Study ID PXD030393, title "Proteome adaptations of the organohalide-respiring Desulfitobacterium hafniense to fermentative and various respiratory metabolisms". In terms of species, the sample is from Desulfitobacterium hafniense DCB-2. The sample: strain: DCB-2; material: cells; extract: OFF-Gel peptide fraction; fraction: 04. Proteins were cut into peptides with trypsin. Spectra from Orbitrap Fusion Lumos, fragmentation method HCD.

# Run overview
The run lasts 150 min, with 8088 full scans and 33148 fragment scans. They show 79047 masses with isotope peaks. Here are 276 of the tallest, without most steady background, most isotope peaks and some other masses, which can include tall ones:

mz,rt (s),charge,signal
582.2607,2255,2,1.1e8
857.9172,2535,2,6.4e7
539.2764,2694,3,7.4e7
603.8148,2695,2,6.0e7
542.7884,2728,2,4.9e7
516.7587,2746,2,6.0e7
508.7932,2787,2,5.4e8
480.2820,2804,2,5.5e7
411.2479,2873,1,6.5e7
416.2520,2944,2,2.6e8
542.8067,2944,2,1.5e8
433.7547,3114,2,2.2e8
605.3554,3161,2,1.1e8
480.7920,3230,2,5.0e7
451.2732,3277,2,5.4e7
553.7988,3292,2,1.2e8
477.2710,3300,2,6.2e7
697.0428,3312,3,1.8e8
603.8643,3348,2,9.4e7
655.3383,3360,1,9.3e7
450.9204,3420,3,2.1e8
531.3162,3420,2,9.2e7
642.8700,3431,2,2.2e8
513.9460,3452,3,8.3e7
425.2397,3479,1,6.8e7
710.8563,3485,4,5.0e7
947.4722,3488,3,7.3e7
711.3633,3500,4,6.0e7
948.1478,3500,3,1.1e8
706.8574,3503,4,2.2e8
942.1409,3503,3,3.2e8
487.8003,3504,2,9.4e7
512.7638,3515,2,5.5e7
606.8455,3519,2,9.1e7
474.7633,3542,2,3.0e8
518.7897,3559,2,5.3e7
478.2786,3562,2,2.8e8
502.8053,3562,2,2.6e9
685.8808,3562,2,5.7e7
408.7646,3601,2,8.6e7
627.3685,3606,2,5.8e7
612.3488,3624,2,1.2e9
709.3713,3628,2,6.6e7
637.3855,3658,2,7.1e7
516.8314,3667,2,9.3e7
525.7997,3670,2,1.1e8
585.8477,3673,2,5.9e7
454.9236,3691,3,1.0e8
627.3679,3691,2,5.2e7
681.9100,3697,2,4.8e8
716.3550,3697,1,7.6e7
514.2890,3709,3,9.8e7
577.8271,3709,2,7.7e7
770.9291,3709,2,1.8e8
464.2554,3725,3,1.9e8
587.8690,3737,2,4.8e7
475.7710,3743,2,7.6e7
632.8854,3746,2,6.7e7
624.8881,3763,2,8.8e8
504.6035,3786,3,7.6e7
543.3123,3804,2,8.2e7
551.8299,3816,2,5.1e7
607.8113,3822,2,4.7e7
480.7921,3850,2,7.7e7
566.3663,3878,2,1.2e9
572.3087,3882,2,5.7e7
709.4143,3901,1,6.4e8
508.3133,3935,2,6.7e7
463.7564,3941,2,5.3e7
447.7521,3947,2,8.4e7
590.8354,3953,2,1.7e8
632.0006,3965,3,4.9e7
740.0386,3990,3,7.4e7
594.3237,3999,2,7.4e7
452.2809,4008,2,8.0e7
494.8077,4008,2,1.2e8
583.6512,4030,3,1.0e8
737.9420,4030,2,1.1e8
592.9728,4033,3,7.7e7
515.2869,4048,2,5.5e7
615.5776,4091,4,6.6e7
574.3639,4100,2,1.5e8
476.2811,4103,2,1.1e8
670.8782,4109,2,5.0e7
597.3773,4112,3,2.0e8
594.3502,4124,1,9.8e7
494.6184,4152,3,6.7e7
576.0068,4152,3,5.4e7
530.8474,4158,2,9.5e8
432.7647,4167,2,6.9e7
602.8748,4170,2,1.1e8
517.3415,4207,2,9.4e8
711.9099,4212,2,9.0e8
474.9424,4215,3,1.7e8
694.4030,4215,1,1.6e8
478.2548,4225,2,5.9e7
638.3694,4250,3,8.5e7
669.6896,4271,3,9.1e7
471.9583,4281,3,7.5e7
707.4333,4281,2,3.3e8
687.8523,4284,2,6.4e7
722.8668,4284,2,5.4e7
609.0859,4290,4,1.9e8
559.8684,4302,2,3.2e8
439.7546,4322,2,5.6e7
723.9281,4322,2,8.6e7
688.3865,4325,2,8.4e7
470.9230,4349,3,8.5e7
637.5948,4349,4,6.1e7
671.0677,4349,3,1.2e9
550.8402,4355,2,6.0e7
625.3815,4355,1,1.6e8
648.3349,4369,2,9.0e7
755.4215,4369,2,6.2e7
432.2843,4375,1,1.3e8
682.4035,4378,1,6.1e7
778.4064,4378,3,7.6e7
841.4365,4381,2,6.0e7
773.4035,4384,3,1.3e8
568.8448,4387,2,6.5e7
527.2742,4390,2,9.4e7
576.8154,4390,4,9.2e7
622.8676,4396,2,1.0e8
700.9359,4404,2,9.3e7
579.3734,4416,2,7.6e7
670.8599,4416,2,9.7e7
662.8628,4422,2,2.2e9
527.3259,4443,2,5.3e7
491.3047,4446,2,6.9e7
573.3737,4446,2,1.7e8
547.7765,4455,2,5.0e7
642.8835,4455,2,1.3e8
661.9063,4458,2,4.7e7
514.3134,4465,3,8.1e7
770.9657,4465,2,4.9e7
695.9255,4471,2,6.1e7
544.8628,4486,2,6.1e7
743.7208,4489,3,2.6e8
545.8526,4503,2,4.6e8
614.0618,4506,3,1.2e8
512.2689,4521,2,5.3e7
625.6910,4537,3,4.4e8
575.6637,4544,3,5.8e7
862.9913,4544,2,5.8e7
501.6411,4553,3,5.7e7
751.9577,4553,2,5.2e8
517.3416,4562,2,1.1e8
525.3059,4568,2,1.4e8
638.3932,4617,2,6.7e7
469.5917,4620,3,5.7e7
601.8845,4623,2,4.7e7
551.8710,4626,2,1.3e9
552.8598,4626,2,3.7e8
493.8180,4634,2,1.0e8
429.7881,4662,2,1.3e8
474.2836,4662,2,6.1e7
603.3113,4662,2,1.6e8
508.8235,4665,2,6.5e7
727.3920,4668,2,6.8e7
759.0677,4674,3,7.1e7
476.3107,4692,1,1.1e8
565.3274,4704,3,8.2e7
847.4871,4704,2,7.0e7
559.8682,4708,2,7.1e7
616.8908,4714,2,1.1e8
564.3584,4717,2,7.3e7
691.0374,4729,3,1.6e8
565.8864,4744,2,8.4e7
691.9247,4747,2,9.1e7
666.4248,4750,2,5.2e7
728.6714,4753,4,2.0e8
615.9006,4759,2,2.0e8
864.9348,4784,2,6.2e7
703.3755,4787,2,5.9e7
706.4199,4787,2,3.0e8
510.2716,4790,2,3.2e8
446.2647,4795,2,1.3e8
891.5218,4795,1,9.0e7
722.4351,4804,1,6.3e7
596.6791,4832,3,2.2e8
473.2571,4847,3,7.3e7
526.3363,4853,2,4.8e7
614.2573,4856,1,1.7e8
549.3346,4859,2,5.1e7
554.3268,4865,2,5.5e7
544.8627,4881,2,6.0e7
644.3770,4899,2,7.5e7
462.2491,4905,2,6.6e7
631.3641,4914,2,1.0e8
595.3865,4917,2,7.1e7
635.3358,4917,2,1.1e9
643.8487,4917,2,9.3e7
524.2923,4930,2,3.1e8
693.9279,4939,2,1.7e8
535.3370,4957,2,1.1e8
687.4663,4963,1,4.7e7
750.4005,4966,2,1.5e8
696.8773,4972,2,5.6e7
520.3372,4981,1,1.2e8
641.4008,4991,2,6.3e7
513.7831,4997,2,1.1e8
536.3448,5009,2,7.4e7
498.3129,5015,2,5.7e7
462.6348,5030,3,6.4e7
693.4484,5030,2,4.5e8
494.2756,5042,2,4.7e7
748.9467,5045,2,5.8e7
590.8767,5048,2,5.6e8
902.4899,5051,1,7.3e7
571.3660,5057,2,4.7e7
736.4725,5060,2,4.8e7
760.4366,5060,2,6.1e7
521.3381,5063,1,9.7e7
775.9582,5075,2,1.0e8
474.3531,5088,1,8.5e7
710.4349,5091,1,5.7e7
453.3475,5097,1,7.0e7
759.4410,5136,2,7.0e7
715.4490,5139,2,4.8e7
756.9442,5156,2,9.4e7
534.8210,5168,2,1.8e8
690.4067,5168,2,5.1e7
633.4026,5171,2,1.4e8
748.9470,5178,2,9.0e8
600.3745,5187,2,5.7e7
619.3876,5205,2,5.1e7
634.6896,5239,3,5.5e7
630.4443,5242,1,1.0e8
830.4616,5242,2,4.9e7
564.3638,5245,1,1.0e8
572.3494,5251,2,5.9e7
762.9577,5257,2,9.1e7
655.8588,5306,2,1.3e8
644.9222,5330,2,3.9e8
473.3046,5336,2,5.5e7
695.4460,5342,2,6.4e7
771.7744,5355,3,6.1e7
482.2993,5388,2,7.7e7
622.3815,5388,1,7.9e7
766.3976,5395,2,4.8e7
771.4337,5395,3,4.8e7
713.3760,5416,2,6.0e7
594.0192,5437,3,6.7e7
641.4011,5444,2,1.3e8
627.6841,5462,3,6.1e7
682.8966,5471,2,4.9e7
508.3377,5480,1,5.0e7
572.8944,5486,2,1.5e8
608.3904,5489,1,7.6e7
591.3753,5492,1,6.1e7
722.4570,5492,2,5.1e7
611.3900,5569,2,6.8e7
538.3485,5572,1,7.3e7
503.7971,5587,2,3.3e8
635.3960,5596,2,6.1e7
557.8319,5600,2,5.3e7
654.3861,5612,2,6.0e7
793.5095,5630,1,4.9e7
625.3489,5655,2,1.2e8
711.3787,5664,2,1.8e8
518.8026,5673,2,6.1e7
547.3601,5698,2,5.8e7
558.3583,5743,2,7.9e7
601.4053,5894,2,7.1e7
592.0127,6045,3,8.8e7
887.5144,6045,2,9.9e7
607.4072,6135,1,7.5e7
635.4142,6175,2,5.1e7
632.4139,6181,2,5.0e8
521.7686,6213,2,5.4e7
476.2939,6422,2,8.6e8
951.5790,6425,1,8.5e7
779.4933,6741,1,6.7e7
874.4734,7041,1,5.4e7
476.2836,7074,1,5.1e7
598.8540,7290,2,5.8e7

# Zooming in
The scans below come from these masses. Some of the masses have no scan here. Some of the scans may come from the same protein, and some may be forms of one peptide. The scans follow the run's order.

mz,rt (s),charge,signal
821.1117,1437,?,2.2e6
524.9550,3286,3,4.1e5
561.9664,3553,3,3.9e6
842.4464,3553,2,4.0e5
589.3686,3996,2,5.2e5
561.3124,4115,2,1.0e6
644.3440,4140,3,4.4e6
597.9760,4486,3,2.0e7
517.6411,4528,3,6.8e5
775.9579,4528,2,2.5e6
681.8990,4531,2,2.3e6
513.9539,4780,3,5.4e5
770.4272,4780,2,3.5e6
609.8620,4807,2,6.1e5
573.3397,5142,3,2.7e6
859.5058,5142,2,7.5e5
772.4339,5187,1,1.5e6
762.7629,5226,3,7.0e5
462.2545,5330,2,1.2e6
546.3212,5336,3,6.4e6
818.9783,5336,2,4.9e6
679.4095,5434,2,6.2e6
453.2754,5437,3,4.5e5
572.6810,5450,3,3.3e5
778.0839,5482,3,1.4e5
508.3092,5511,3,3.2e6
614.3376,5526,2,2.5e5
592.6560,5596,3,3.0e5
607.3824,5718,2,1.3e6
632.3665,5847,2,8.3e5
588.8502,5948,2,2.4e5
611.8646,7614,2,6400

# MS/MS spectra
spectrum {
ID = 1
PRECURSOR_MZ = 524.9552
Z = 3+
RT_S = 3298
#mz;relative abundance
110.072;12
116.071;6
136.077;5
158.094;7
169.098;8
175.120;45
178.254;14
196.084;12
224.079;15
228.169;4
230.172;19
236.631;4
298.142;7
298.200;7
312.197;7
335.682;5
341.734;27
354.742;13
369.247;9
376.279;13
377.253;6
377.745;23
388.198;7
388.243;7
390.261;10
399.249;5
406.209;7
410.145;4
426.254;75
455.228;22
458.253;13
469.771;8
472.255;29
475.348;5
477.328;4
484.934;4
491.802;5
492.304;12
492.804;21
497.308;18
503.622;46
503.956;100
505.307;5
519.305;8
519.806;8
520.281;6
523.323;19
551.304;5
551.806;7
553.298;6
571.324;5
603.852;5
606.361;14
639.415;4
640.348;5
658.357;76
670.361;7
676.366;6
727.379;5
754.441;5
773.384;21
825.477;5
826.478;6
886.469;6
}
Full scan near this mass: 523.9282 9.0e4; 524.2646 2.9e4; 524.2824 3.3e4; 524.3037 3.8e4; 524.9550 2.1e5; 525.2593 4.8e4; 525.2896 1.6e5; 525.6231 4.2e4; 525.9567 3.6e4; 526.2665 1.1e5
Matched peaks: 658.357 y6+, 503.622 precursor-CH4SO+++, 175.120 y1+, 472.255 y4+, 455.228 y4-NH3+, 773.384 y7+, 230.172 whole tag, 523.323 b3-NH3+, 458.253 b6++, 551.806 b8++ isotope, 298.142 internal PAE, 670.361 b4-NH3+, 158.094 y1-NH3+, 886.469 y8+, 551.304 b8++, 640.348 y6-H2O+, 335.682 b4-NH3++, 571.324 y5+, 236.631 y4++
Best candidate: (tmt)-RPGM(ox)IN(deam)SVPAER
How sure: toss-up, 50%
Other candidates: (tmt)-RP(ox)GMIN(deam)SVPAER, toss-up, 45%
The doubt is over which residue is modified.

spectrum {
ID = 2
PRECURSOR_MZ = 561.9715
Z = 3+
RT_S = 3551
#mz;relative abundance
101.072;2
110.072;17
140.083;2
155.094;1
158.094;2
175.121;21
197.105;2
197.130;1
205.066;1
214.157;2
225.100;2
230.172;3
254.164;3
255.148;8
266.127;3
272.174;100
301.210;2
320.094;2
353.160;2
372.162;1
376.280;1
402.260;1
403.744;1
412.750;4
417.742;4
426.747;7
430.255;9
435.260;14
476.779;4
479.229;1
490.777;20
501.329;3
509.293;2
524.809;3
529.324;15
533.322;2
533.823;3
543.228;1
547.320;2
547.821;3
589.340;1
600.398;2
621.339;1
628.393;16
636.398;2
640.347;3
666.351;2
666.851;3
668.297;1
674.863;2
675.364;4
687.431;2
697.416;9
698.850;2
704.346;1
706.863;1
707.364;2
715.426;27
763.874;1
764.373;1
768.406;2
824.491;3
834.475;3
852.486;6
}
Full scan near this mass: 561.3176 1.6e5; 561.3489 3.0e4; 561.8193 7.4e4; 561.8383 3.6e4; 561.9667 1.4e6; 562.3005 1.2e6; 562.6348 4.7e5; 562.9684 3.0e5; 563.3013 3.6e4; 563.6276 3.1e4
Matched peaks: 272.174 y2+, 715.426 b5+, 175.121 y1+, 490.777 b7++, 110.072 immonium H, 628.393 b4+, 529.324 b3+, 697.416 b5-H2O+, 430.255 b2+, 255.148 y2-NH3+, 426.747 b6++, 852.486 b6+, 417.742 b6-H2O++, 254.164 y2-H2O+, 824.491 a6+, 230.172 whole tag, 501.329 a3+, 547.821 b8++ isotope, 266.127 internal HQ, 834.475 b6-H2O+, 640.347 b10-H2O++, 707.364 b11++ isotope, 547.320 b8++, 225.100 internal SH, 158.094 y1-NH3+, 687.431 a5+, 768.406 y7-CH4SO+, 600.398 a4+, 197.105 internal SH-CO, 101.072 immonium Q, 301.210 b1+, 353.160 internal SHQ, 320.094 internal M(ox)GD, 706.863 b11++, 704.346 y6+, 205.066 internal M(ox)G, 402.260 a2+
Best candidate: (tmt)-AEVVSHQIM(ox)GDPR
How sure: very likely, 90%

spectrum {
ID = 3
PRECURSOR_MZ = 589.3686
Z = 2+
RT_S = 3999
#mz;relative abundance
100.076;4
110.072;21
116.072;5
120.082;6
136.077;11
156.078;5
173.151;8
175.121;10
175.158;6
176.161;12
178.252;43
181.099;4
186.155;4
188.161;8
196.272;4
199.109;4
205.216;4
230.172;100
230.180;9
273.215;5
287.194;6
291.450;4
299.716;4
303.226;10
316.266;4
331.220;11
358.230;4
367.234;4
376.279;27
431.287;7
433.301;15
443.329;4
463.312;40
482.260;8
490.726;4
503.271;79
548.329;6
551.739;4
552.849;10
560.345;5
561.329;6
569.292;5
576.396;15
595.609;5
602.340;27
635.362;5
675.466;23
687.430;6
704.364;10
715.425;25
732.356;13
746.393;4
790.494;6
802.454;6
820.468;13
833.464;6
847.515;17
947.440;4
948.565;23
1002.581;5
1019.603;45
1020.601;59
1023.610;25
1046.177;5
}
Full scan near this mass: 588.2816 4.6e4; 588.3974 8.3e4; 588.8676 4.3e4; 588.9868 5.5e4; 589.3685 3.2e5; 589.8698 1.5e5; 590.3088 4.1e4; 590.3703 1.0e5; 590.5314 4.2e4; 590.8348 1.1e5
Matched peaks: 230.172 whole tag, 503.271 b3+, 463.312 y2+, 602.340 b4+, 376.279 y1+, 715.425 b5+, 675.466 y4+, 847.515 y6+, 576.396 y3+, 331.220 b1+, 303.226 a1+, 687.430 a5+, 802.454 b6+, 790.494 y5+
Best candidate: (tmt)-TGDVISK(tmt)
How sure: near certain, 99%

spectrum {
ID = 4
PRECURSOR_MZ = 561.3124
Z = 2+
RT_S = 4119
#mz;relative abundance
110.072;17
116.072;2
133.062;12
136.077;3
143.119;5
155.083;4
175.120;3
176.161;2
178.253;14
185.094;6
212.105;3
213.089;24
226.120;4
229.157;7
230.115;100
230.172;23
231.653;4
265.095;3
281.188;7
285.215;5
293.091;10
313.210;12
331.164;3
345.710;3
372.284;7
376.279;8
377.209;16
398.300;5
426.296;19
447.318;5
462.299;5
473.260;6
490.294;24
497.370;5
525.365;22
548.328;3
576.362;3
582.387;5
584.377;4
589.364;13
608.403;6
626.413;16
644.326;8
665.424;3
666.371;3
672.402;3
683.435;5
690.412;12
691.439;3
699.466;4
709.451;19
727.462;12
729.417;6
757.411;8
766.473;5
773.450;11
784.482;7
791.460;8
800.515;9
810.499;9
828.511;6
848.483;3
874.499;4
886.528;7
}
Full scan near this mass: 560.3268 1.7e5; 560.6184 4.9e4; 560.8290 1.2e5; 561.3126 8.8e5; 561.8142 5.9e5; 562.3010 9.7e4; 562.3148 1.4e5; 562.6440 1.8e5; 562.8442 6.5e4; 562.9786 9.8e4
Matched peaks: 230.115 y2+, 213.089 y2-NH3+, 490.294 b2+, 230.172 whole tag, 525.365 b3-CH4SO+, 426.296 b2-CH4SO+, 626.413 b4-CH4SO+, 377.209 b1+, 589.364 b3+, 727.462 b5-CH4SO+, 690.412 b4+, 133.062 y1+, 773.450 b5-H2O+, 791.460 b5+, 828.511 b6-CH4SO+, 462.299 a2+, 874.499 b6-H2O+, 331.164 y3+, 672.402 b4-H2O+, 212.105 y2-H2O+
Best candidate: (tmt)-M(ox)IVTTTPN
How sure: near certain, 99%

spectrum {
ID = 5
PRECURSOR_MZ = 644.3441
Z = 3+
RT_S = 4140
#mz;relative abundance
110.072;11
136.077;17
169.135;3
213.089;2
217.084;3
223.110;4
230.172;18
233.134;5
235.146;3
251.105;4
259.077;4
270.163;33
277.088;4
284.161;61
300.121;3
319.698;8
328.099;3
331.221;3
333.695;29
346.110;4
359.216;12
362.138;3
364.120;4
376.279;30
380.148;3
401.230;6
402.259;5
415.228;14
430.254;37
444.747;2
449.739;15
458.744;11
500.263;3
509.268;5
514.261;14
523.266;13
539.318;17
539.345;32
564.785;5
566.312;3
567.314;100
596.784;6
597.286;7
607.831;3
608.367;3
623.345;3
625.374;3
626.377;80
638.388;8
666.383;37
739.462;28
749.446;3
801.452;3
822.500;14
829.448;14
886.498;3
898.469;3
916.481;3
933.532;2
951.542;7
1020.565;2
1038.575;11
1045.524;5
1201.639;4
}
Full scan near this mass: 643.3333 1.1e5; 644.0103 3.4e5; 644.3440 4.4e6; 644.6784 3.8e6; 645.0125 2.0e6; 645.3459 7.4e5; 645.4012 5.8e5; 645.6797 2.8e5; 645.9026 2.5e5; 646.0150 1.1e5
Matched peaks: 567.314 b3+, 626.377 y3+, 284.161 b3++, 430.254 b2+, 666.383 b4+, 539.345 y2+, 376.279 y1+, 333.695 b4++, 739.462 y4+, 230.172 whole tag, 539.318 a3+, 136.077 immonium Y, 449.739 b6-H2O++, 514.261 b7-H2O++, 829.448 b5+, 415.228 b5++, 822.500 y5-CH4SO+, 523.266 b7++, 359.216 b1+, 1038.575 y7-CH4SO+, 458.744 b6++, 110.072 immonium H, 638.388 a4+, 597.286 b8++ isotope, 951.542 y6-CH4SO+, 596.784 b8++, 1045.524 b7+, 402.259 a2+, 364.120 internal SEM(ox), 277.088 internal EM(ox), 251.105 internal YS, 223.110 internal YS-CO, 346.110 internal SEM(ox)-H2O, 1201.639 y8-CH4SO+, 259.077 internal EM(ox)-H2O, 217.084 internal SE, 362.138 internal YSE-H2O, 916.481 b6+, 898.469 b6-H2O+, 608.367 y3-H2O+, 801.452 a5+, 331.221 a1+, 886.498 y5+, 380.148 internal YSE
Best candidate: (tmt)-EAHVYSEM(ox)ISYK(tmt)
How sure: near certain, 99%

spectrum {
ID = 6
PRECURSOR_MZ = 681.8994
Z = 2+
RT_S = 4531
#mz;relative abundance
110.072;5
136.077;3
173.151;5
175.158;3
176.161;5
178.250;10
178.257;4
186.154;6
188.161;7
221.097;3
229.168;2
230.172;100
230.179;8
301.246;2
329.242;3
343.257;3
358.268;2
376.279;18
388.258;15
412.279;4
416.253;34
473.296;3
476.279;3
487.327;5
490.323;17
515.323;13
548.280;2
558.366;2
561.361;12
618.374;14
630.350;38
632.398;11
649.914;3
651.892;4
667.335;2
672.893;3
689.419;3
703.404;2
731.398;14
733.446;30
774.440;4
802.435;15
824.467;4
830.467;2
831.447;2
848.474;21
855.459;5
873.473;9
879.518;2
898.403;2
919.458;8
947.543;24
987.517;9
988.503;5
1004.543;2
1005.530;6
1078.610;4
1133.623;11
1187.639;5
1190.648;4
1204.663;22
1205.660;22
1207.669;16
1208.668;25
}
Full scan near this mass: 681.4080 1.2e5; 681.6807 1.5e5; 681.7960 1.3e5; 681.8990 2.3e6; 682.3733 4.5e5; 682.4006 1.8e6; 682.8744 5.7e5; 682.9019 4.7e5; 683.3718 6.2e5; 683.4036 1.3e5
Matched peaks: 230.172 whole tag, 630.350 b3+, 416.253 b1+, 733.446 y5+, 947.543 y7+, 848.474 y6+, 376.279 y1+, 490.323 y2+, 388.258 a1+, 802.435 b5+, 731.398 b4+, 515.323 b2+, 561.361 y3+, 632.398 y4+, 873.473 b6+, 987.517 b7+, 487.327 a2+, 855.459 b6-H2O+, 774.440 a5+, 672.893 precursor-H2O++, 473.296 y2-NH3+, 358.268 y1-H2O+, 703.404 a4+, 831.447 y6-NH3+, 830.467 y6-H2O+
Best candidate: (tmt)-WVDTAANK(tmt)
How sure: near certain, 99%

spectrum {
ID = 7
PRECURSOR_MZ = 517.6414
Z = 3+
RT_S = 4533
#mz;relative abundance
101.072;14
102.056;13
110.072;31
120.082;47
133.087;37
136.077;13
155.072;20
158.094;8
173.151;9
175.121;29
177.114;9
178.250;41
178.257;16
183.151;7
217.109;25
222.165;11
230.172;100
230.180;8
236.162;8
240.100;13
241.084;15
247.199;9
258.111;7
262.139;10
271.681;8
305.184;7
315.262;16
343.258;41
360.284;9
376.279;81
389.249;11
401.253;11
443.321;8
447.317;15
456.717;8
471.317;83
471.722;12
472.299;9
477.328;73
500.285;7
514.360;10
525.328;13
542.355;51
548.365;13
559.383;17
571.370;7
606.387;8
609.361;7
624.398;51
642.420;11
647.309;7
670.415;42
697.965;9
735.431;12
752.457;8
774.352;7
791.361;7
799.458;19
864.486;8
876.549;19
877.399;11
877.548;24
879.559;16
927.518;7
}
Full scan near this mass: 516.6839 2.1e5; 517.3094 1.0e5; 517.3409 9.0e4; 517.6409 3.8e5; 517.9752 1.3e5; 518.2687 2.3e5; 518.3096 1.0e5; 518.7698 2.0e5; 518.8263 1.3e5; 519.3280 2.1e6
Matched peaks: 230.172 whole tag, 471.317 b2+, 376.279 y1+, 477.328 y2+, 624.398 y3+, 542.355 b3+, 120.082 immonium F, 670.415 b4+, 343.258 b1+, 799.458 b5+, 315.262 a1+, 101.072 immonium Q, 240.100 internal QE-H2O, 525.328 b3-NH3+, 102.056 immonium E, 735.431 y4-NH3+, 642.420 a4+, 514.360 a3+, 752.457 y4+, 606.387 y3-H2O+, 443.321 a2+, 927.518 b6+, 258.111 internal QE
Best candidate: (tmt)-LQAQEQFTK(tmt)
How sure: near certain, 99%

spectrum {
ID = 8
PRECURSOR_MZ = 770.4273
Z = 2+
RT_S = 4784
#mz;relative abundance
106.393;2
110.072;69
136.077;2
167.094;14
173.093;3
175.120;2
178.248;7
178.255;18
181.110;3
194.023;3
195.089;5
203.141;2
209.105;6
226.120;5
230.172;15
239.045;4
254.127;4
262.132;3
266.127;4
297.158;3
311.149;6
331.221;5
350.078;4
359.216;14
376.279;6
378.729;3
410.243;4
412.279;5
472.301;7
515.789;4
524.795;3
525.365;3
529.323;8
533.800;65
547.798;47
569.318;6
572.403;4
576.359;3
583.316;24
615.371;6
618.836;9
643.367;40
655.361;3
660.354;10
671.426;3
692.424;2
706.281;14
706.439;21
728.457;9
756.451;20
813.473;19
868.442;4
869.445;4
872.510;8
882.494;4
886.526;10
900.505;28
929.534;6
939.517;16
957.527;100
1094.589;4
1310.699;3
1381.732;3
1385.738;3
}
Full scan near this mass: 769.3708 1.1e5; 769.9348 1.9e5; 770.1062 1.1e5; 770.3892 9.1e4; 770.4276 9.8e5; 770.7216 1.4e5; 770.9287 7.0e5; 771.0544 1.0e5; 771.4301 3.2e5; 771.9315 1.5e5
Matched peaks: 957.527 b8+, 110.072 immonium H, 547.798 b9++, 643.367 b4+, 900.505 b7+, 756.451 b5+, 813.473 b6+, 939.517 b8-H2O+, 230.172 whole tag, 359.216 b1+, 167.094 internal GH-CO, 660.354 b12-H2O++, 728.457 a5+, 618.836 b11++, 872.510 a7+, 529.323 b3+, 472.301 b2+, 209.105 internal HA, 929.534 a8+, 615.371 a4+, 331.221 a1+, 195.089 internal GH, 882.494 b7-H2O+, 266.127 internal GHA, 1094.589 b9+, 181.110 internal HA-CO, 173.093 internal AT, 203.141 y2+
Best candidate: (tmt)-EIGNIGSGHAATAL
How sure: near certain, 99%

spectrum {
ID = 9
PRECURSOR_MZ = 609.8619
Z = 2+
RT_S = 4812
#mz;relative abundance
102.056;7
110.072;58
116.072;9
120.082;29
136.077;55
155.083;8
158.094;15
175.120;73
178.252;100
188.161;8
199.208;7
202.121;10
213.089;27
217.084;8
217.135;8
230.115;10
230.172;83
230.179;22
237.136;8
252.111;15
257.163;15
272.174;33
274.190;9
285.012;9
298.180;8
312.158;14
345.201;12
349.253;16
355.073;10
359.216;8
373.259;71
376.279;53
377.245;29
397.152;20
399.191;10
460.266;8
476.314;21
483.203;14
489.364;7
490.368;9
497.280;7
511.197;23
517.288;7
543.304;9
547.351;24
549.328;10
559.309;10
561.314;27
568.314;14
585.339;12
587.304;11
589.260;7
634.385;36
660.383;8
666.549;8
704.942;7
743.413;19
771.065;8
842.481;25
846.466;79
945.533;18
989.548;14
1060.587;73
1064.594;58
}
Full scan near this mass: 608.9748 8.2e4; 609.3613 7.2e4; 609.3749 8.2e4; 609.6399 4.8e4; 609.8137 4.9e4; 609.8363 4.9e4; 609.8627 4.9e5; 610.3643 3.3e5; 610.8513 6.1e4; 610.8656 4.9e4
Matched peaks: 230.172 whole tag, 846.466 b6+, 175.120 y1+, 373.259 y3+, 634.385 b4+, 377.245 b1+, 120.082 immonium F, 842.481 y8+, 547.351 b3+, 476.314 b2+, 743.413 y7+, 945.533 b7+, 158.094 y1-NH3+, 257.163 y2-NH3+, 568.314 y5-NH3+, 312.158 internal PDV, 585.339 y5+, 399.191 internal SPDV, 274.190 y2+
Best candidate: (tmt)-FVASPDVVR
How sure: near certain, 99%

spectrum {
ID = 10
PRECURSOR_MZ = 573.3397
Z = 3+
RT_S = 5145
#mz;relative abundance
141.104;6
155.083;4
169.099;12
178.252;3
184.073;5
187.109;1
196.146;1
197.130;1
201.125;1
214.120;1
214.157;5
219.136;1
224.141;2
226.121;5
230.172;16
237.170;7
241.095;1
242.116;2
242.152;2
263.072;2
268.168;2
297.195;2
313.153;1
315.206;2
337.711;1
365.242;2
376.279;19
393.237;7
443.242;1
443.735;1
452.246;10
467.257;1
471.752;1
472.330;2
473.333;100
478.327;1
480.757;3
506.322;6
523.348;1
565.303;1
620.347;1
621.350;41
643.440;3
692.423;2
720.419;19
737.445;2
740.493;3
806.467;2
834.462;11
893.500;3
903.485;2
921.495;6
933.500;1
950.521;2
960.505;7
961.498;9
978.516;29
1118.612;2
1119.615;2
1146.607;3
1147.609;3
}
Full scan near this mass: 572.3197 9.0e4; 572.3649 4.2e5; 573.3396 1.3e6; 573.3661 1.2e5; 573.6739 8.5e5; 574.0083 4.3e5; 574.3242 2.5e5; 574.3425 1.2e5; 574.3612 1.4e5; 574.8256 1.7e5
Matched peaks: 473.333 y2+, 621.350 b3+, 978.516 b7+, 720.419 b4+, 376.279 y1+, 230.172 whole tag, 169.099 internal PA, 834.462 b5+, 961.498 b7-NH3+, 393.237 b1+, 237.170 y2++, 960.505 b7-H2O+, 141.104 internal PA-CO, 506.322 b2+, 921.495 b6+, 226.121 internal GPA, 155.083 internal GP, 740.493 y5+, 1147.609 b9+ isotope, 893.500 a6+, 1146.607 b9+, 643.440 y4+, 903.485 b6-H2O+, 365.242 a1+, 268.168 internal PAV, 1119.615 a9+ isotope, 1118.612 a9+, 242.116 internal SGP, 950.521 a7+, 806.467 a5+, 692.423 a4+, 214.120 internal VN, 197.130 internal VP, 313.153 internal SGPA, 478.327 a2+
Best candidate: (tmt)-YLDVNSGPAVPK(tmt)
How sure: near certain, 99%

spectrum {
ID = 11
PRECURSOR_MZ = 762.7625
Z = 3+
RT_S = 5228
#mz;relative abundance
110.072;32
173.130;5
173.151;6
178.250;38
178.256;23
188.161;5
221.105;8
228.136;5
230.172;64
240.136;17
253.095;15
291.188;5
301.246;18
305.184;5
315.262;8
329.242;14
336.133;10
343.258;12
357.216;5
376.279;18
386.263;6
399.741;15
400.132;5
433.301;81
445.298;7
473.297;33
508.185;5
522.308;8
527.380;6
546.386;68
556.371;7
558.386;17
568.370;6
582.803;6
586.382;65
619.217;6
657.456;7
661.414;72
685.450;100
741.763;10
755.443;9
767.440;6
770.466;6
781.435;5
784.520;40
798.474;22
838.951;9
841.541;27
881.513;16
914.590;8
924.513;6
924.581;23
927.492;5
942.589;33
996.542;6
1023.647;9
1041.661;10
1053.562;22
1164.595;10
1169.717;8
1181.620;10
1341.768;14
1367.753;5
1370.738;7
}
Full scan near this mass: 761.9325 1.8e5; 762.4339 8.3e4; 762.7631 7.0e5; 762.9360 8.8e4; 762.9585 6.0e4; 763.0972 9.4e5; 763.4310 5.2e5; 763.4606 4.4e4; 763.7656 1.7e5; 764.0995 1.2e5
Matched peaks: 685.450 b5+, 433.301 y2+, 661.414 y4+, 546.386 y3+, 586.382 b4+, 230.172 whole tag, 784.520 b6+, 942.589 b8+, 473.297 b3+, 110.072 immonium H, 841.541 b7+, 924.581 b8-H2O+, 1053.562 y8-CH4SO+, 798.474 y5+, 301.246 a1+, 376.279 y1+, 558.386 a4+, 881.513 y6-CH4SO+, 399.741 y5++, 253.095 internal HD, 1341.768 b12+, 329.242 b1+, 1181.620 y9-CH4SO+, 1041.661 b9+, 1023.647 b9-H2O+, 1169.717 b10+, 914.590 a8+, 657.456 a5+, 445.298 a3+, 386.263 b2+, 568.370 b4-H2O+, 996.542 y7-CH4SO+, 357.216 internal GSIV, 228.136 internal VQ, 400.132 internal DM(ox)H, 927.492 b16++
Best candidate: (tmt)-VGSIVVGTVQGDM(ox)HDIGK(tmt)
How sure: near certain, 99%

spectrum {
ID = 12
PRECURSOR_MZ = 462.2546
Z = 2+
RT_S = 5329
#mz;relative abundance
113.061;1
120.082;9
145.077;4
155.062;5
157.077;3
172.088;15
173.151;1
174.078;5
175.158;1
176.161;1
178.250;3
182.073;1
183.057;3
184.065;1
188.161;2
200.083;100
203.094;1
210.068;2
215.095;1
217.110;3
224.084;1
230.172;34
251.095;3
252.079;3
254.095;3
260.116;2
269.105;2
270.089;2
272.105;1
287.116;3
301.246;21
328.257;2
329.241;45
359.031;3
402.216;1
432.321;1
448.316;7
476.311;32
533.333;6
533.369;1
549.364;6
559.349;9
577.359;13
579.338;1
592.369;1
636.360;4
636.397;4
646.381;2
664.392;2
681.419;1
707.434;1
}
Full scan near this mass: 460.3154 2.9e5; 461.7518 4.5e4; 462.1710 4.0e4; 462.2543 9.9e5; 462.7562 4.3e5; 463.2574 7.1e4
Matched peaks: none
Best candidate: not identified

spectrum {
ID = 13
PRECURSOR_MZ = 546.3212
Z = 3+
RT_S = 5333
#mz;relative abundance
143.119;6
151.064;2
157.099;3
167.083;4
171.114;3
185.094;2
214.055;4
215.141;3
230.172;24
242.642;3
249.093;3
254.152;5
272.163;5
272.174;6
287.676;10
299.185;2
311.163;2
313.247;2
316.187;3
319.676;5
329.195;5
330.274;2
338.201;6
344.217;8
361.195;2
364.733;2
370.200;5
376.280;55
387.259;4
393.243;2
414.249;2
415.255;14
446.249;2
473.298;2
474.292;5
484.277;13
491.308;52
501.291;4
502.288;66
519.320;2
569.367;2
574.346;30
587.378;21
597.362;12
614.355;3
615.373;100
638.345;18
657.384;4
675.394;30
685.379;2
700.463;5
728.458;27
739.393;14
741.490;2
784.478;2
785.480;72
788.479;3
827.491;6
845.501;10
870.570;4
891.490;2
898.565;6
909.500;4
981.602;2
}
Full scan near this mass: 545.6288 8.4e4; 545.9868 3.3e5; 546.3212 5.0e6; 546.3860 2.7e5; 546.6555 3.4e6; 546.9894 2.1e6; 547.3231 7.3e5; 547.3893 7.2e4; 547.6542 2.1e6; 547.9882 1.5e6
Matched peaks: 615.373 b4+, 785.480 b6+, 502.288 b3+, 376.280 y1+, 491.308 y2+, 574.346 y3-CH4SO+, 675.394 y4-CH4SO+, 728.458 b5+, 230.172 whole tag, 587.378 a4+, 638.345 y3+, 415.255 b2+, 739.393 y4+, 484.277 b3-H2O+, 597.362 b4-H2O+, 845.501 y6-CH4SO+, 287.676 y3-CH4SO++, 344.217 b1+, 338.201 y4-CH4SO++, 898.565 b7+, 143.119 internal IG-CO, 700.463 a5+, 370.200 y4++, 474.292 a3+, 319.676 y3++, 272.163 internal ASL, 254.152 internal ASL-H2O, 387.259 a2+, 870.570 a7+, 909.500 y6+, 249.093 internal TM(ox), 171.114 internal IG, 788.479 y5-CH4SO+, 215.141 internal LT, 446.249 y6-H2O++, 473.298 y2-H2O+, 361.195 y4-H2O++, 311.163 y3-NH3++, 981.602 b8-H2O+, 891.490 y6-H2O+
Best candidate: (tmt)-NASLIGLTM(ox)DK(tmt)
How sure: near certain, 99%

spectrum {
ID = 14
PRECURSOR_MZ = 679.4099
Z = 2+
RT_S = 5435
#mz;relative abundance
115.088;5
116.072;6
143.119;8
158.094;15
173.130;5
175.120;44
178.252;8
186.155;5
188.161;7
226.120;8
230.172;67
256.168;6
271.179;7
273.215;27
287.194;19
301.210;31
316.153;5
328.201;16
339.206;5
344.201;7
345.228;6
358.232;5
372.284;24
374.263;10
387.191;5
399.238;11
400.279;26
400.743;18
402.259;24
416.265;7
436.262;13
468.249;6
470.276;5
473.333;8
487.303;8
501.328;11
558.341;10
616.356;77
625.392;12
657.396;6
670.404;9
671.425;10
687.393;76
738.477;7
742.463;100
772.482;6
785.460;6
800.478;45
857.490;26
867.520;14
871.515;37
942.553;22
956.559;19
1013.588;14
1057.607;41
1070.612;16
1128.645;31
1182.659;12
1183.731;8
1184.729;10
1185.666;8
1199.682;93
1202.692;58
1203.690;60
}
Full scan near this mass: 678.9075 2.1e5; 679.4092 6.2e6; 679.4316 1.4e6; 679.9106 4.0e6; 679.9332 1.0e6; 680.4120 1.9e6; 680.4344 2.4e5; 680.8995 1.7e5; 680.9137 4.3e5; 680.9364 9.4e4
Matched peaks: 742.463 y8+, 616.356 b4+, 687.393 b5+, 230.172 whole tag, 800.478 b6+, 175.120 y1+, 1057.607 y11+, 871.515 b7+, 301.210 b1+, 273.215 a1+, 857.490 y9+, 402.259 b2+, 942.553 b8+, 956.559 y10+, 1070.612 b10+, 328.201 y3-NH3+, 158.094 y1-NH3+, 1013.588 b9+, 501.328 b3+, 399.238 y4-NH3+, 671.425 y7+, 558.341 y6+, 374.263 a2+, 670.404 precursor-H2O++, 487.303 y5+, 473.333 a3+, 271.179 y2-NH3+, 416.265 y4+, 772.482 a6+, 345.228 y3+, 256.168 internal ALA, 316.153 internal TVD, 470.276 y5-NH3+, 387.191 internal TVDA
Best candidate: (tmt)-ATVDALAAAGLR
How sure: near certain, 99%

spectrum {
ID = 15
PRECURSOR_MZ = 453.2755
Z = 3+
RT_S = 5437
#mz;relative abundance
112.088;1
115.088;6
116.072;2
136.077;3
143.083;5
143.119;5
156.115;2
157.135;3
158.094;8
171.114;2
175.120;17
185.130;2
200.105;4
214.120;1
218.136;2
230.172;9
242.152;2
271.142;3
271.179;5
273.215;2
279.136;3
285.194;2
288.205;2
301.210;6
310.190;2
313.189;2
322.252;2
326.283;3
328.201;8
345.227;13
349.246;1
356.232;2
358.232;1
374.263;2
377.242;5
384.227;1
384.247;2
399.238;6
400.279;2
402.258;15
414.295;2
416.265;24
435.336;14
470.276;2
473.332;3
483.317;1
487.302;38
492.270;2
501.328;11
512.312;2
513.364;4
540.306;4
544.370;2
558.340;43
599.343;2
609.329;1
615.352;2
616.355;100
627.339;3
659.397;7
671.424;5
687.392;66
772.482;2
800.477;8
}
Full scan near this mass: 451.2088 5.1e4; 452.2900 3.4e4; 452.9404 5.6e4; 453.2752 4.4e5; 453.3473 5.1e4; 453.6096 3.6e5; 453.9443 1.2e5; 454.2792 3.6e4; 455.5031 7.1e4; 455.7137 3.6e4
Same neutral mass as scan 14, in a different charge state and at about the same time. Shared peaks include that scan's b5+, b6+, y1+, y3+, y4+, y5+, y6+ and y7+.
Matched peaks: 616.355 b4+, 687.392 b5+, 558.340 y6+, 487.302 y5+, 416.265 y4+, 175.120 y1+, 402.258 b2+, 345.227 y3+, 501.328 b3+, 230.172 whole tag, 800.477 b6+, 158.094 y1-NH3+, 328.201 y3-NH3+, 659.397 a5+, 301.210 b1+, 115.088 internal AA-CO, 399.238 y4-NH3+, 671.424 y7+, 143.119 internal GL-CO, 271.179 y2-NH3+, 143.083 internal AA, 200.105 internal AAG, 271.142 internal AAAG, 157.135 internal AL-CO, 473.332 a3+, 384.247 b2-H2O+, 772.482 a6+, 273.215 a1+, 171.114 internal GL, 185.130 internal AL, 470.276 y5-NH3+, 313.189 internal AAGL, 288.205 y2+, 374.263 a2+, 242.152 internal AGL, 112.088 immonium R-NH3, 214.120 internal AAA, 483.317 b3-H2O+
Best candidate: (tmt)-ATVDALAAAGLR
How sure: near certain, 99%

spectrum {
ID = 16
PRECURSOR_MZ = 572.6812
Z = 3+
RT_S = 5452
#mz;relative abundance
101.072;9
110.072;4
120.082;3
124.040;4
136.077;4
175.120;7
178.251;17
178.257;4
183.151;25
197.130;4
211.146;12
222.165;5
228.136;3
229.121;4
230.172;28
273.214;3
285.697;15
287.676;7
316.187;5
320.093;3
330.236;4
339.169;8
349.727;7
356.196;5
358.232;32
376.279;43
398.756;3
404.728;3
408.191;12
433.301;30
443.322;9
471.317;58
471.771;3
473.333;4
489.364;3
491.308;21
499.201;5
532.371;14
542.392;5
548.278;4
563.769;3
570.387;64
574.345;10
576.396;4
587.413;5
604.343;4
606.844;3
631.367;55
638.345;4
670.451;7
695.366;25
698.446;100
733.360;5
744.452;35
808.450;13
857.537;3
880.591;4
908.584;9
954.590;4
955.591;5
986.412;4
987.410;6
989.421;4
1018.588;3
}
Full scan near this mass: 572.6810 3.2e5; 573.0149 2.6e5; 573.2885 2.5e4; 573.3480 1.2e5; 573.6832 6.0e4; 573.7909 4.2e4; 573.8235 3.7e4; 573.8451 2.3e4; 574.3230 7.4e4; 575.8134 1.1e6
Matched peaks: 698.446 b4+, 570.387 b3+, 471.317 b2+, 631.367 y4-CH4SO+, 376.279 y1+, 744.452 y5-CH4SO+, 358.232 b1+, 230.172 whole tag, 183.151 internal PL-CO, 695.366 y4+, 491.308 y2+, 808.450 y5+, 211.146 internal PL, 574.345 y3-CH4SO+, 101.072 immonium Q, 908.584 b6+, 443.322 a2+, 670.451 a4+, 542.392 a3+, 638.345 y3+, 954.590 y7-CH4SO+, 330.236 a1+, 880.591 a6+, 1018.588 y7+, 857.537 y6-CH4SO+, 404.728 y5++, 228.136 internal VQ, 320.093 internal GM(ox)D
Best candidate: (tmt)-QIVQPLLGM(ox)DK(tmt)
How sure: near certain, 99%

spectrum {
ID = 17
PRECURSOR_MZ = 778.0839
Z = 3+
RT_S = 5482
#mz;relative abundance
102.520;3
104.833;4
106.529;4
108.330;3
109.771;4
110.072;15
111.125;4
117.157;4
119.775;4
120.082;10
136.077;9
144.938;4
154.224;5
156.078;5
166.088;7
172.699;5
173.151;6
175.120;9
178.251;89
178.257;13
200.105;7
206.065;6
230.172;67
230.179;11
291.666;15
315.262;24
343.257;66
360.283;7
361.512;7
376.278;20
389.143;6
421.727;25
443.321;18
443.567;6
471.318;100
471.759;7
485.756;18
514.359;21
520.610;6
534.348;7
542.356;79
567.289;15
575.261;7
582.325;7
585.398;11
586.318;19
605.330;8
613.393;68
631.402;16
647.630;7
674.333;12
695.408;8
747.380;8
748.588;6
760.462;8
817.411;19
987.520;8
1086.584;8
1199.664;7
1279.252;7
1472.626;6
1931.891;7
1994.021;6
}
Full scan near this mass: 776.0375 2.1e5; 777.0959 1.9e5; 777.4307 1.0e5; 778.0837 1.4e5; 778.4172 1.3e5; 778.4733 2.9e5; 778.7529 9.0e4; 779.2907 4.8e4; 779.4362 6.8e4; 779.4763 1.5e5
Matched peaks: 230.172 whole tag, 421.727 b5++, 817.411 y7+, 485.756 b6++, 567.289 b7++, 110.072 immonium H, 291.666 b3++, 175.120 y1+, 136.077 immonium Y, 1086.584 y10+, 605.330 y5+, 695.408 b4+, 987.520 y9+, 1199.664 y11+, 582.325 b3+
Best candidate: (tmt)-THNLM(ox)QYLVAVPDETISR
How sure: near certain, 99%

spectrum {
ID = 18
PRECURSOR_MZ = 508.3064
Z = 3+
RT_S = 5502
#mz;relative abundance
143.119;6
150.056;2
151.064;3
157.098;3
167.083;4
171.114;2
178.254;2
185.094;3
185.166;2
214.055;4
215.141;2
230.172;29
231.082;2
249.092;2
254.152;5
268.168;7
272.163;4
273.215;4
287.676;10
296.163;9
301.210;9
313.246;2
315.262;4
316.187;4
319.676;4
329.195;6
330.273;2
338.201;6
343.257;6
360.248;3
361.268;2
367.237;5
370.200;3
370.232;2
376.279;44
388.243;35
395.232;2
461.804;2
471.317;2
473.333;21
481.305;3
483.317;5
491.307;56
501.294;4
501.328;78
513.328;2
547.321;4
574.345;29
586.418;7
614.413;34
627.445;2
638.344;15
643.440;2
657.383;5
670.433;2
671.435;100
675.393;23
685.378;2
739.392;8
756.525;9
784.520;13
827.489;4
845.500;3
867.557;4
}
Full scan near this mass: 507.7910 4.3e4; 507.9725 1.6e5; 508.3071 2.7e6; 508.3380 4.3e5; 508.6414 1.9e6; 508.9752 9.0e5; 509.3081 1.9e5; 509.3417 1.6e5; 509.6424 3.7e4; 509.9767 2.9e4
Against scan 13, this peptide measures about 114.04 Da lighter. Shared peaks include that scan's y1+, y2+, y3+, y3++, y4+ and y4++. Moved by the same mass: that scan's b2+ to 301.210 (b1+ here), b3+ to 388.243 (b2+ here), b4+ to 501.328 (b3+ here), b5+ to 614.413 (b4+ here), b6+ to 671.435 (b5+ here).
Matched peaks: 671.435 b5+, 501.328 b3+, 491.307 y2+, 376.279 y1+, 388.243 b2+, 614.413 b4+, 574.345 y3-CH4SO+, 230.172 whole tag, 675.393 y4-CH4SO+, 473.333 a3+, 638.344 y3+, 784.520 b6+, 287.676 y3-CH4SO++, 301.210 b1+, 756.525 a6+, 739.392 y4+, 586.418 a4+, 338.201 y4-CH4SO++, 143.119 internal IG-CO, 483.317 b3-H2O+, 254.152 internal GLT-H2O, 867.557 b7-H2O+, 272.163 internal GLT, 319.676 y3++, 273.215 a1+, 360.248 a2+, 845.500 y6-CH4SO+, 370.200 y4++, 215.141 internal LT, 370.232 b2-H2O+, 249.092 internal TM(ox), 643.440 a5+, 171.114 internal IG, 231.082 internal TM(ox)-H2O
Best candidate: (tmt)-ASLIGLTM(ox)DK(tmt)
How sure: near certain, 99%

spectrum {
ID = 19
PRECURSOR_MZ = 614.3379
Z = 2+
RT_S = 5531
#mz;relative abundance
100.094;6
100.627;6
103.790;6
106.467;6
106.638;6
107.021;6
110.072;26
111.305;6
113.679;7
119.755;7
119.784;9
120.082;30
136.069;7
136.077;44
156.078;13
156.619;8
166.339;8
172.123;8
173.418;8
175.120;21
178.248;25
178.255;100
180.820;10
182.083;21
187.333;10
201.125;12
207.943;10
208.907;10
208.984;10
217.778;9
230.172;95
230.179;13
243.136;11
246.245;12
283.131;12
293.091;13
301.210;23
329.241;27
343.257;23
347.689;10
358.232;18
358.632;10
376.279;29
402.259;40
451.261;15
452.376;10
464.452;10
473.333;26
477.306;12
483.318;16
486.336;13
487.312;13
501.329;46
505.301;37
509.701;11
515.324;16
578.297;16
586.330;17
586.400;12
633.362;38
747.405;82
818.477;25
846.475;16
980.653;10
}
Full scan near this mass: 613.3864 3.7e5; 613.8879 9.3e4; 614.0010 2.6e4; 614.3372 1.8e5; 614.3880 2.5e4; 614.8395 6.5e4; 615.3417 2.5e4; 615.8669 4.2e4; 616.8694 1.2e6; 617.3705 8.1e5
Matched peaks: 230.172 whole tag, 747.405 b5+, 136.077 immonium Y, 633.362 b4+, 505.301 b3+, 120.082 immonium F, 818.477 a6+, 301.210 b1+, 182.083 y1+, 358.232 b2+, 846.475 b6+, 283.131 y2+, 477.306 a3+
Best candidate: (tmt)-AGFQNVVTY
How sure: near certain, 99%

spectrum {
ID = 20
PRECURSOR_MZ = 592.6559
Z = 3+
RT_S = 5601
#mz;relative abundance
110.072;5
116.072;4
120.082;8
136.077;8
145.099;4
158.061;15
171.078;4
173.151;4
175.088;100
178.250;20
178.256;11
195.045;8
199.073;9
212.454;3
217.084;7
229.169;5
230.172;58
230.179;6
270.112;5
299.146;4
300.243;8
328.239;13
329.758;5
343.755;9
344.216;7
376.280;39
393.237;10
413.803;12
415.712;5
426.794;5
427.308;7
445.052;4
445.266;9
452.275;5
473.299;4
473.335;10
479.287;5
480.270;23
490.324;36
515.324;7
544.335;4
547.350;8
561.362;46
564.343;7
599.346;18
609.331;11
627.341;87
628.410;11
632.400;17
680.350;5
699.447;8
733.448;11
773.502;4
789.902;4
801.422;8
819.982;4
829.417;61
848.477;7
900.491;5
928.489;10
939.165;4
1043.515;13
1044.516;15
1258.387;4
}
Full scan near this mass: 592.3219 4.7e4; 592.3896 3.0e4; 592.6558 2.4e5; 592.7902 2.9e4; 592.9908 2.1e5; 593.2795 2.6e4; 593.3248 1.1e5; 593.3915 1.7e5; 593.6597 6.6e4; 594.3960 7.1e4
Compared with scan 6, this peptide measures about 413.16 Da heavier. Recurring here: scan 6's y1+, y2+, y3+, y4+, y5+ and y6+. Moved by the same mass: that scan's b1+ to 829.417 (b4+ here), b2+ to 928.489 (b5+ here), b3+ to 1043.515 (b6+ here).
Matched peaks: 627.341 b3+, 829.417 b4+, 230.172 whole tag, 561.362 y3+, 376.280 y1+, 490.324 y2+, 480.270 b2+, 599.346 a3+, 632.400 y4+, 1044.516 b6+ isotope, 1043.515 b6+, 733.448 y5+, 609.331 b3-H2O+, 393.237 b1+, 928.489 b5+, 199.073 internal DT-H2O, 136.077 immonium Y, 801.422 a4+, 120.082 immonium F, 848.477 y6+, 217.084 internal DT, 900.491 a5+, 452.275 a2+, 473.299 y2-NH3+, 544.335 y3-NH3+
Best candidate: (tmt)-YSFW(ox)VDTAANK(tmt)
How sure: very likely, 90%

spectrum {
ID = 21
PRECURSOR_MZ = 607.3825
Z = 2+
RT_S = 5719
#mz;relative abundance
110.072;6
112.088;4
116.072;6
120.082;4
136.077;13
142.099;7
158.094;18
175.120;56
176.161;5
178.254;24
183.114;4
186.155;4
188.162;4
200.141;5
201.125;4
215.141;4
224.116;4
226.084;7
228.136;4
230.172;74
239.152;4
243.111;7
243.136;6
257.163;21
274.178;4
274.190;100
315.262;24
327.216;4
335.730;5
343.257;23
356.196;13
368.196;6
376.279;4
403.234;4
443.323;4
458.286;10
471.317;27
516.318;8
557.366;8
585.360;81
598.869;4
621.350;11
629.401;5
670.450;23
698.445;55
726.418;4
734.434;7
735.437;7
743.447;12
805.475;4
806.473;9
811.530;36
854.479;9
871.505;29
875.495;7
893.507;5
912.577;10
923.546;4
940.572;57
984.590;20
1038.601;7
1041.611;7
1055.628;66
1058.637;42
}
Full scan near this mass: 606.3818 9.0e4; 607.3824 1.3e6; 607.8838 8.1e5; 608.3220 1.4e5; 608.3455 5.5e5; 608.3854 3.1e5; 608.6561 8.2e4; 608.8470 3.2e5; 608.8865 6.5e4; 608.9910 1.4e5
Matched peaks: 274.190 y2+, 585.360 b3+, 230.172 whole tag, 940.572 b6+, 175.120 y1+, 698.445 b4+, 811.530 b5+, 871.505 y7+, 471.317 b2+, 315.262 a1+, 670.450 a4+, 343.257 b1+, 257.163 y2-NH3+, 158.094 y1-NH3+, 356.196 internal QNI, 743.447 y6+, 912.577 a6+, 854.479 y7-NH3+, 557.366 a3+, 516.318 y4+, 243.111 internal QN, 243.136 internal LE, 629.401 y5+, 200.141 internal NI-CO, 443.323 a2+, 726.418 y6-NH3+, 403.234 y3+, 228.136 internal NI, 598.869 precursor-NH3++, 923.546 b6-NH3+, 112.088 immonium R-NH3, 215.141 internal LE-CO
Best candidate: (tmt)-LQNILEVR
How sure: near certain, 99%

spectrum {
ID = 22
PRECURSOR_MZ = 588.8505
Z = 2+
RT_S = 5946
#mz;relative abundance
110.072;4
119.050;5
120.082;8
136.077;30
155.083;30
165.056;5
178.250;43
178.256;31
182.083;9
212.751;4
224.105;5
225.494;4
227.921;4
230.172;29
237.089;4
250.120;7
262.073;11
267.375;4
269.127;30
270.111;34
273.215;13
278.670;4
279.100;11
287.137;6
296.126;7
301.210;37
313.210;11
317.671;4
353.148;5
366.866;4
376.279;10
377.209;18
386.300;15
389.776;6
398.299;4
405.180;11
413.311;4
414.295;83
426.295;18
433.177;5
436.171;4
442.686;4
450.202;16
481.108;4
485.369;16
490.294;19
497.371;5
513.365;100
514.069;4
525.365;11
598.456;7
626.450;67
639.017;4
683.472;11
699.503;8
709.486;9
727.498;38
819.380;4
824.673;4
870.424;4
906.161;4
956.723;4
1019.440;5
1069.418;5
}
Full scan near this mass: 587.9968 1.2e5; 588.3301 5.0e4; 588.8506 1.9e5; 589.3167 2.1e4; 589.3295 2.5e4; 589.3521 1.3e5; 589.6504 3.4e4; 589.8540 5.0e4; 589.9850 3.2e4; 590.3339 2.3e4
Matched peaks: 513.365 b3+, 414.295 b2+, 626.450 b4+, 727.498 b5+, 301.210 b1+, 136.077 immonium Y, 155.083 internal PG, 269.127 internal PGN, 230.172 whole tag, 450.202 y4+, 485.369 a3+, 386.300 a2+, 273.215 a1+, 279.100 y2-NH3+, 709.486 b5-H2O+, 182.083 y1+, 699.503 a5+, 598.456 a4+, 296.126 y2+, 433.177 y4-NH3+, 353.148 y3+
Best candidate: (tmt)-AIVLTPGNY
How sure: near certain, 99%

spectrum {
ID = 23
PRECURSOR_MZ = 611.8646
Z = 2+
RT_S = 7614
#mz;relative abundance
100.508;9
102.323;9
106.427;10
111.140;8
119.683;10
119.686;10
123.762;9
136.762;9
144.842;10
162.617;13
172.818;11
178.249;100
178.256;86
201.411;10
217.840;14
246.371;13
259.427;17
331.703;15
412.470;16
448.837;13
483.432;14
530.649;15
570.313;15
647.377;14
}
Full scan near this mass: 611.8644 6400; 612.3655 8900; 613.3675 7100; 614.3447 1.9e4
Matched peaks: none
Best candidate: unassigned

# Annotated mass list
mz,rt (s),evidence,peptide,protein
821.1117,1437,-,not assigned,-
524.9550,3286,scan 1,(tmt)-RPGM(ox)IN(deam)SVPAER (site uncertain),Dihydropteroate synthase DHPS (B8FX97)
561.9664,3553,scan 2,(tmt)-AEVVSHQIM(ox)GDPR,Oxidoreductase FAD/NAD(P)-binding domain protein (B8FT09)
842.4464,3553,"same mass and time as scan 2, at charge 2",(tmt)-AEVVSHQIM(ox)GDPR,Oxidoreductase FAD/NAD(P)-binding domain protein (B8FT09)
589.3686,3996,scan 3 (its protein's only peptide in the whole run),(tmt)-TGDVISK(tmt),Cupin 2 conserved barrel domain protein (B8FPG5) (rests on one peptide)
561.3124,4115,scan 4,(tmt)-M(ox)IVTTTPN,Dhaf_3855
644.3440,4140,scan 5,(tmt)-EAHVYSEM(ox)ISYK(tmt),guaA
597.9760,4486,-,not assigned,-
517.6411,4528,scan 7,(tmt)-LQAQEQFTK(tmt),DSY1594
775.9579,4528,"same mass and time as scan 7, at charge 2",(tmt)-LQAQEQFTK(tmt),DSY1594
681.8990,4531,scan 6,(tmt)-WVDTAANK(tmt),rplW
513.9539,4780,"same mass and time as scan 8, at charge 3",(tmt)-EIGNIGSGHAATAL,"CheC, inhibitor of MCP methylation (B8FTP7)"
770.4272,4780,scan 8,(tmt)-EIGNIGSGHAATAL,"CheC, inhibitor of MCP methylation (B8FTP7)"
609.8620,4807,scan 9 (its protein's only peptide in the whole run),(tmt)-FVASPDVVR,Phosphoribosylformylglycinamidine synthase (B8FNZ8) (rests on one peptide)
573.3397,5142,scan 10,(tmt)-YLDVNSGPAVPK(tmt),Dihydropteroate synthase DHPS (B8FX97)
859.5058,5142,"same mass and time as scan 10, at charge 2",(tmt)-YLDVNSGPAVPK(tmt),Dihydropteroate synthase DHPS (B8FX97)
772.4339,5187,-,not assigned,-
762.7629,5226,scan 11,(tmt)-VGSIVVGTVQGDM(ox)HDIGK(tmt),a variant or close relative of Cobalamin B12-binding domain protein (B8FSB4)
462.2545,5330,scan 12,not assigned,-
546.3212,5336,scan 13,(tmt)-NASLIGLTM(ox)DK(tmt),Dihydropteroate synthase DHPS (B8FX97)
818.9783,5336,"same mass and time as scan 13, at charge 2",(tmt)-NASLIGLTM(ox)DK(tmt),Dihydropteroate synthase DHPS (B8FX97)
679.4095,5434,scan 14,(tmt)-ATVDALAAAGLR,Cobalamin B12-binding domain protein (B8FSB4)
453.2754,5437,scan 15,(tmt)-ATVDALAAAGLR,Cobalamin B12-binding domain protein (B8FSB4)
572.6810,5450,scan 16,(tmt)-QIVQPLLGM(ox)DK(tmt),flhA
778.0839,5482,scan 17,(tmt)-THNLM(ox)QYLVAVPDETISR,Chromosome segregation ATPase-like protein (B8FRF7)
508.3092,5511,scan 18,(tmt)-ASLIGLTM(ox)DK(tmt),Dihydropteroate synthase DHPS (B8FX97)
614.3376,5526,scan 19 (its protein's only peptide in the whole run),(tmt)-AGFQNVVTY,Uncharacterized protein (B8G1B0) (rests on one peptide)
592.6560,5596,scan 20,(tmt)-YSFW(ox)VDTAANK(tmt),rplW
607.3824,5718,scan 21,(tmt)-LQNILEVR,GntR domain protein (B8FWM2)
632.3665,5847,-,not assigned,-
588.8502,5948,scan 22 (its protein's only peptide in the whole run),(tmt)-AIVLTPGNY,cbiD (rests on one peptide)
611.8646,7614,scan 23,not assigned,-

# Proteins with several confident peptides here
- Scans 1, 10, 13 and 18: 4 peptides of Dihydropteroate synthase DHPS (Dhaf_2792, B8FX97). These scans cover residues 41-52, 93-104 and 118-128 of its 264 residues.
- Scans 6 and 20: 2 peptides of Large ribosomal subunit protein uL23 (rplW, B8G1W8). These scans cover residues 26-36 of its 95 residues.
- Scans 11, 14 and 15: 2 peptides of Cobalamin B12-binding domain protein (Dhaf_3886, B8FSB4) or of its close relatives.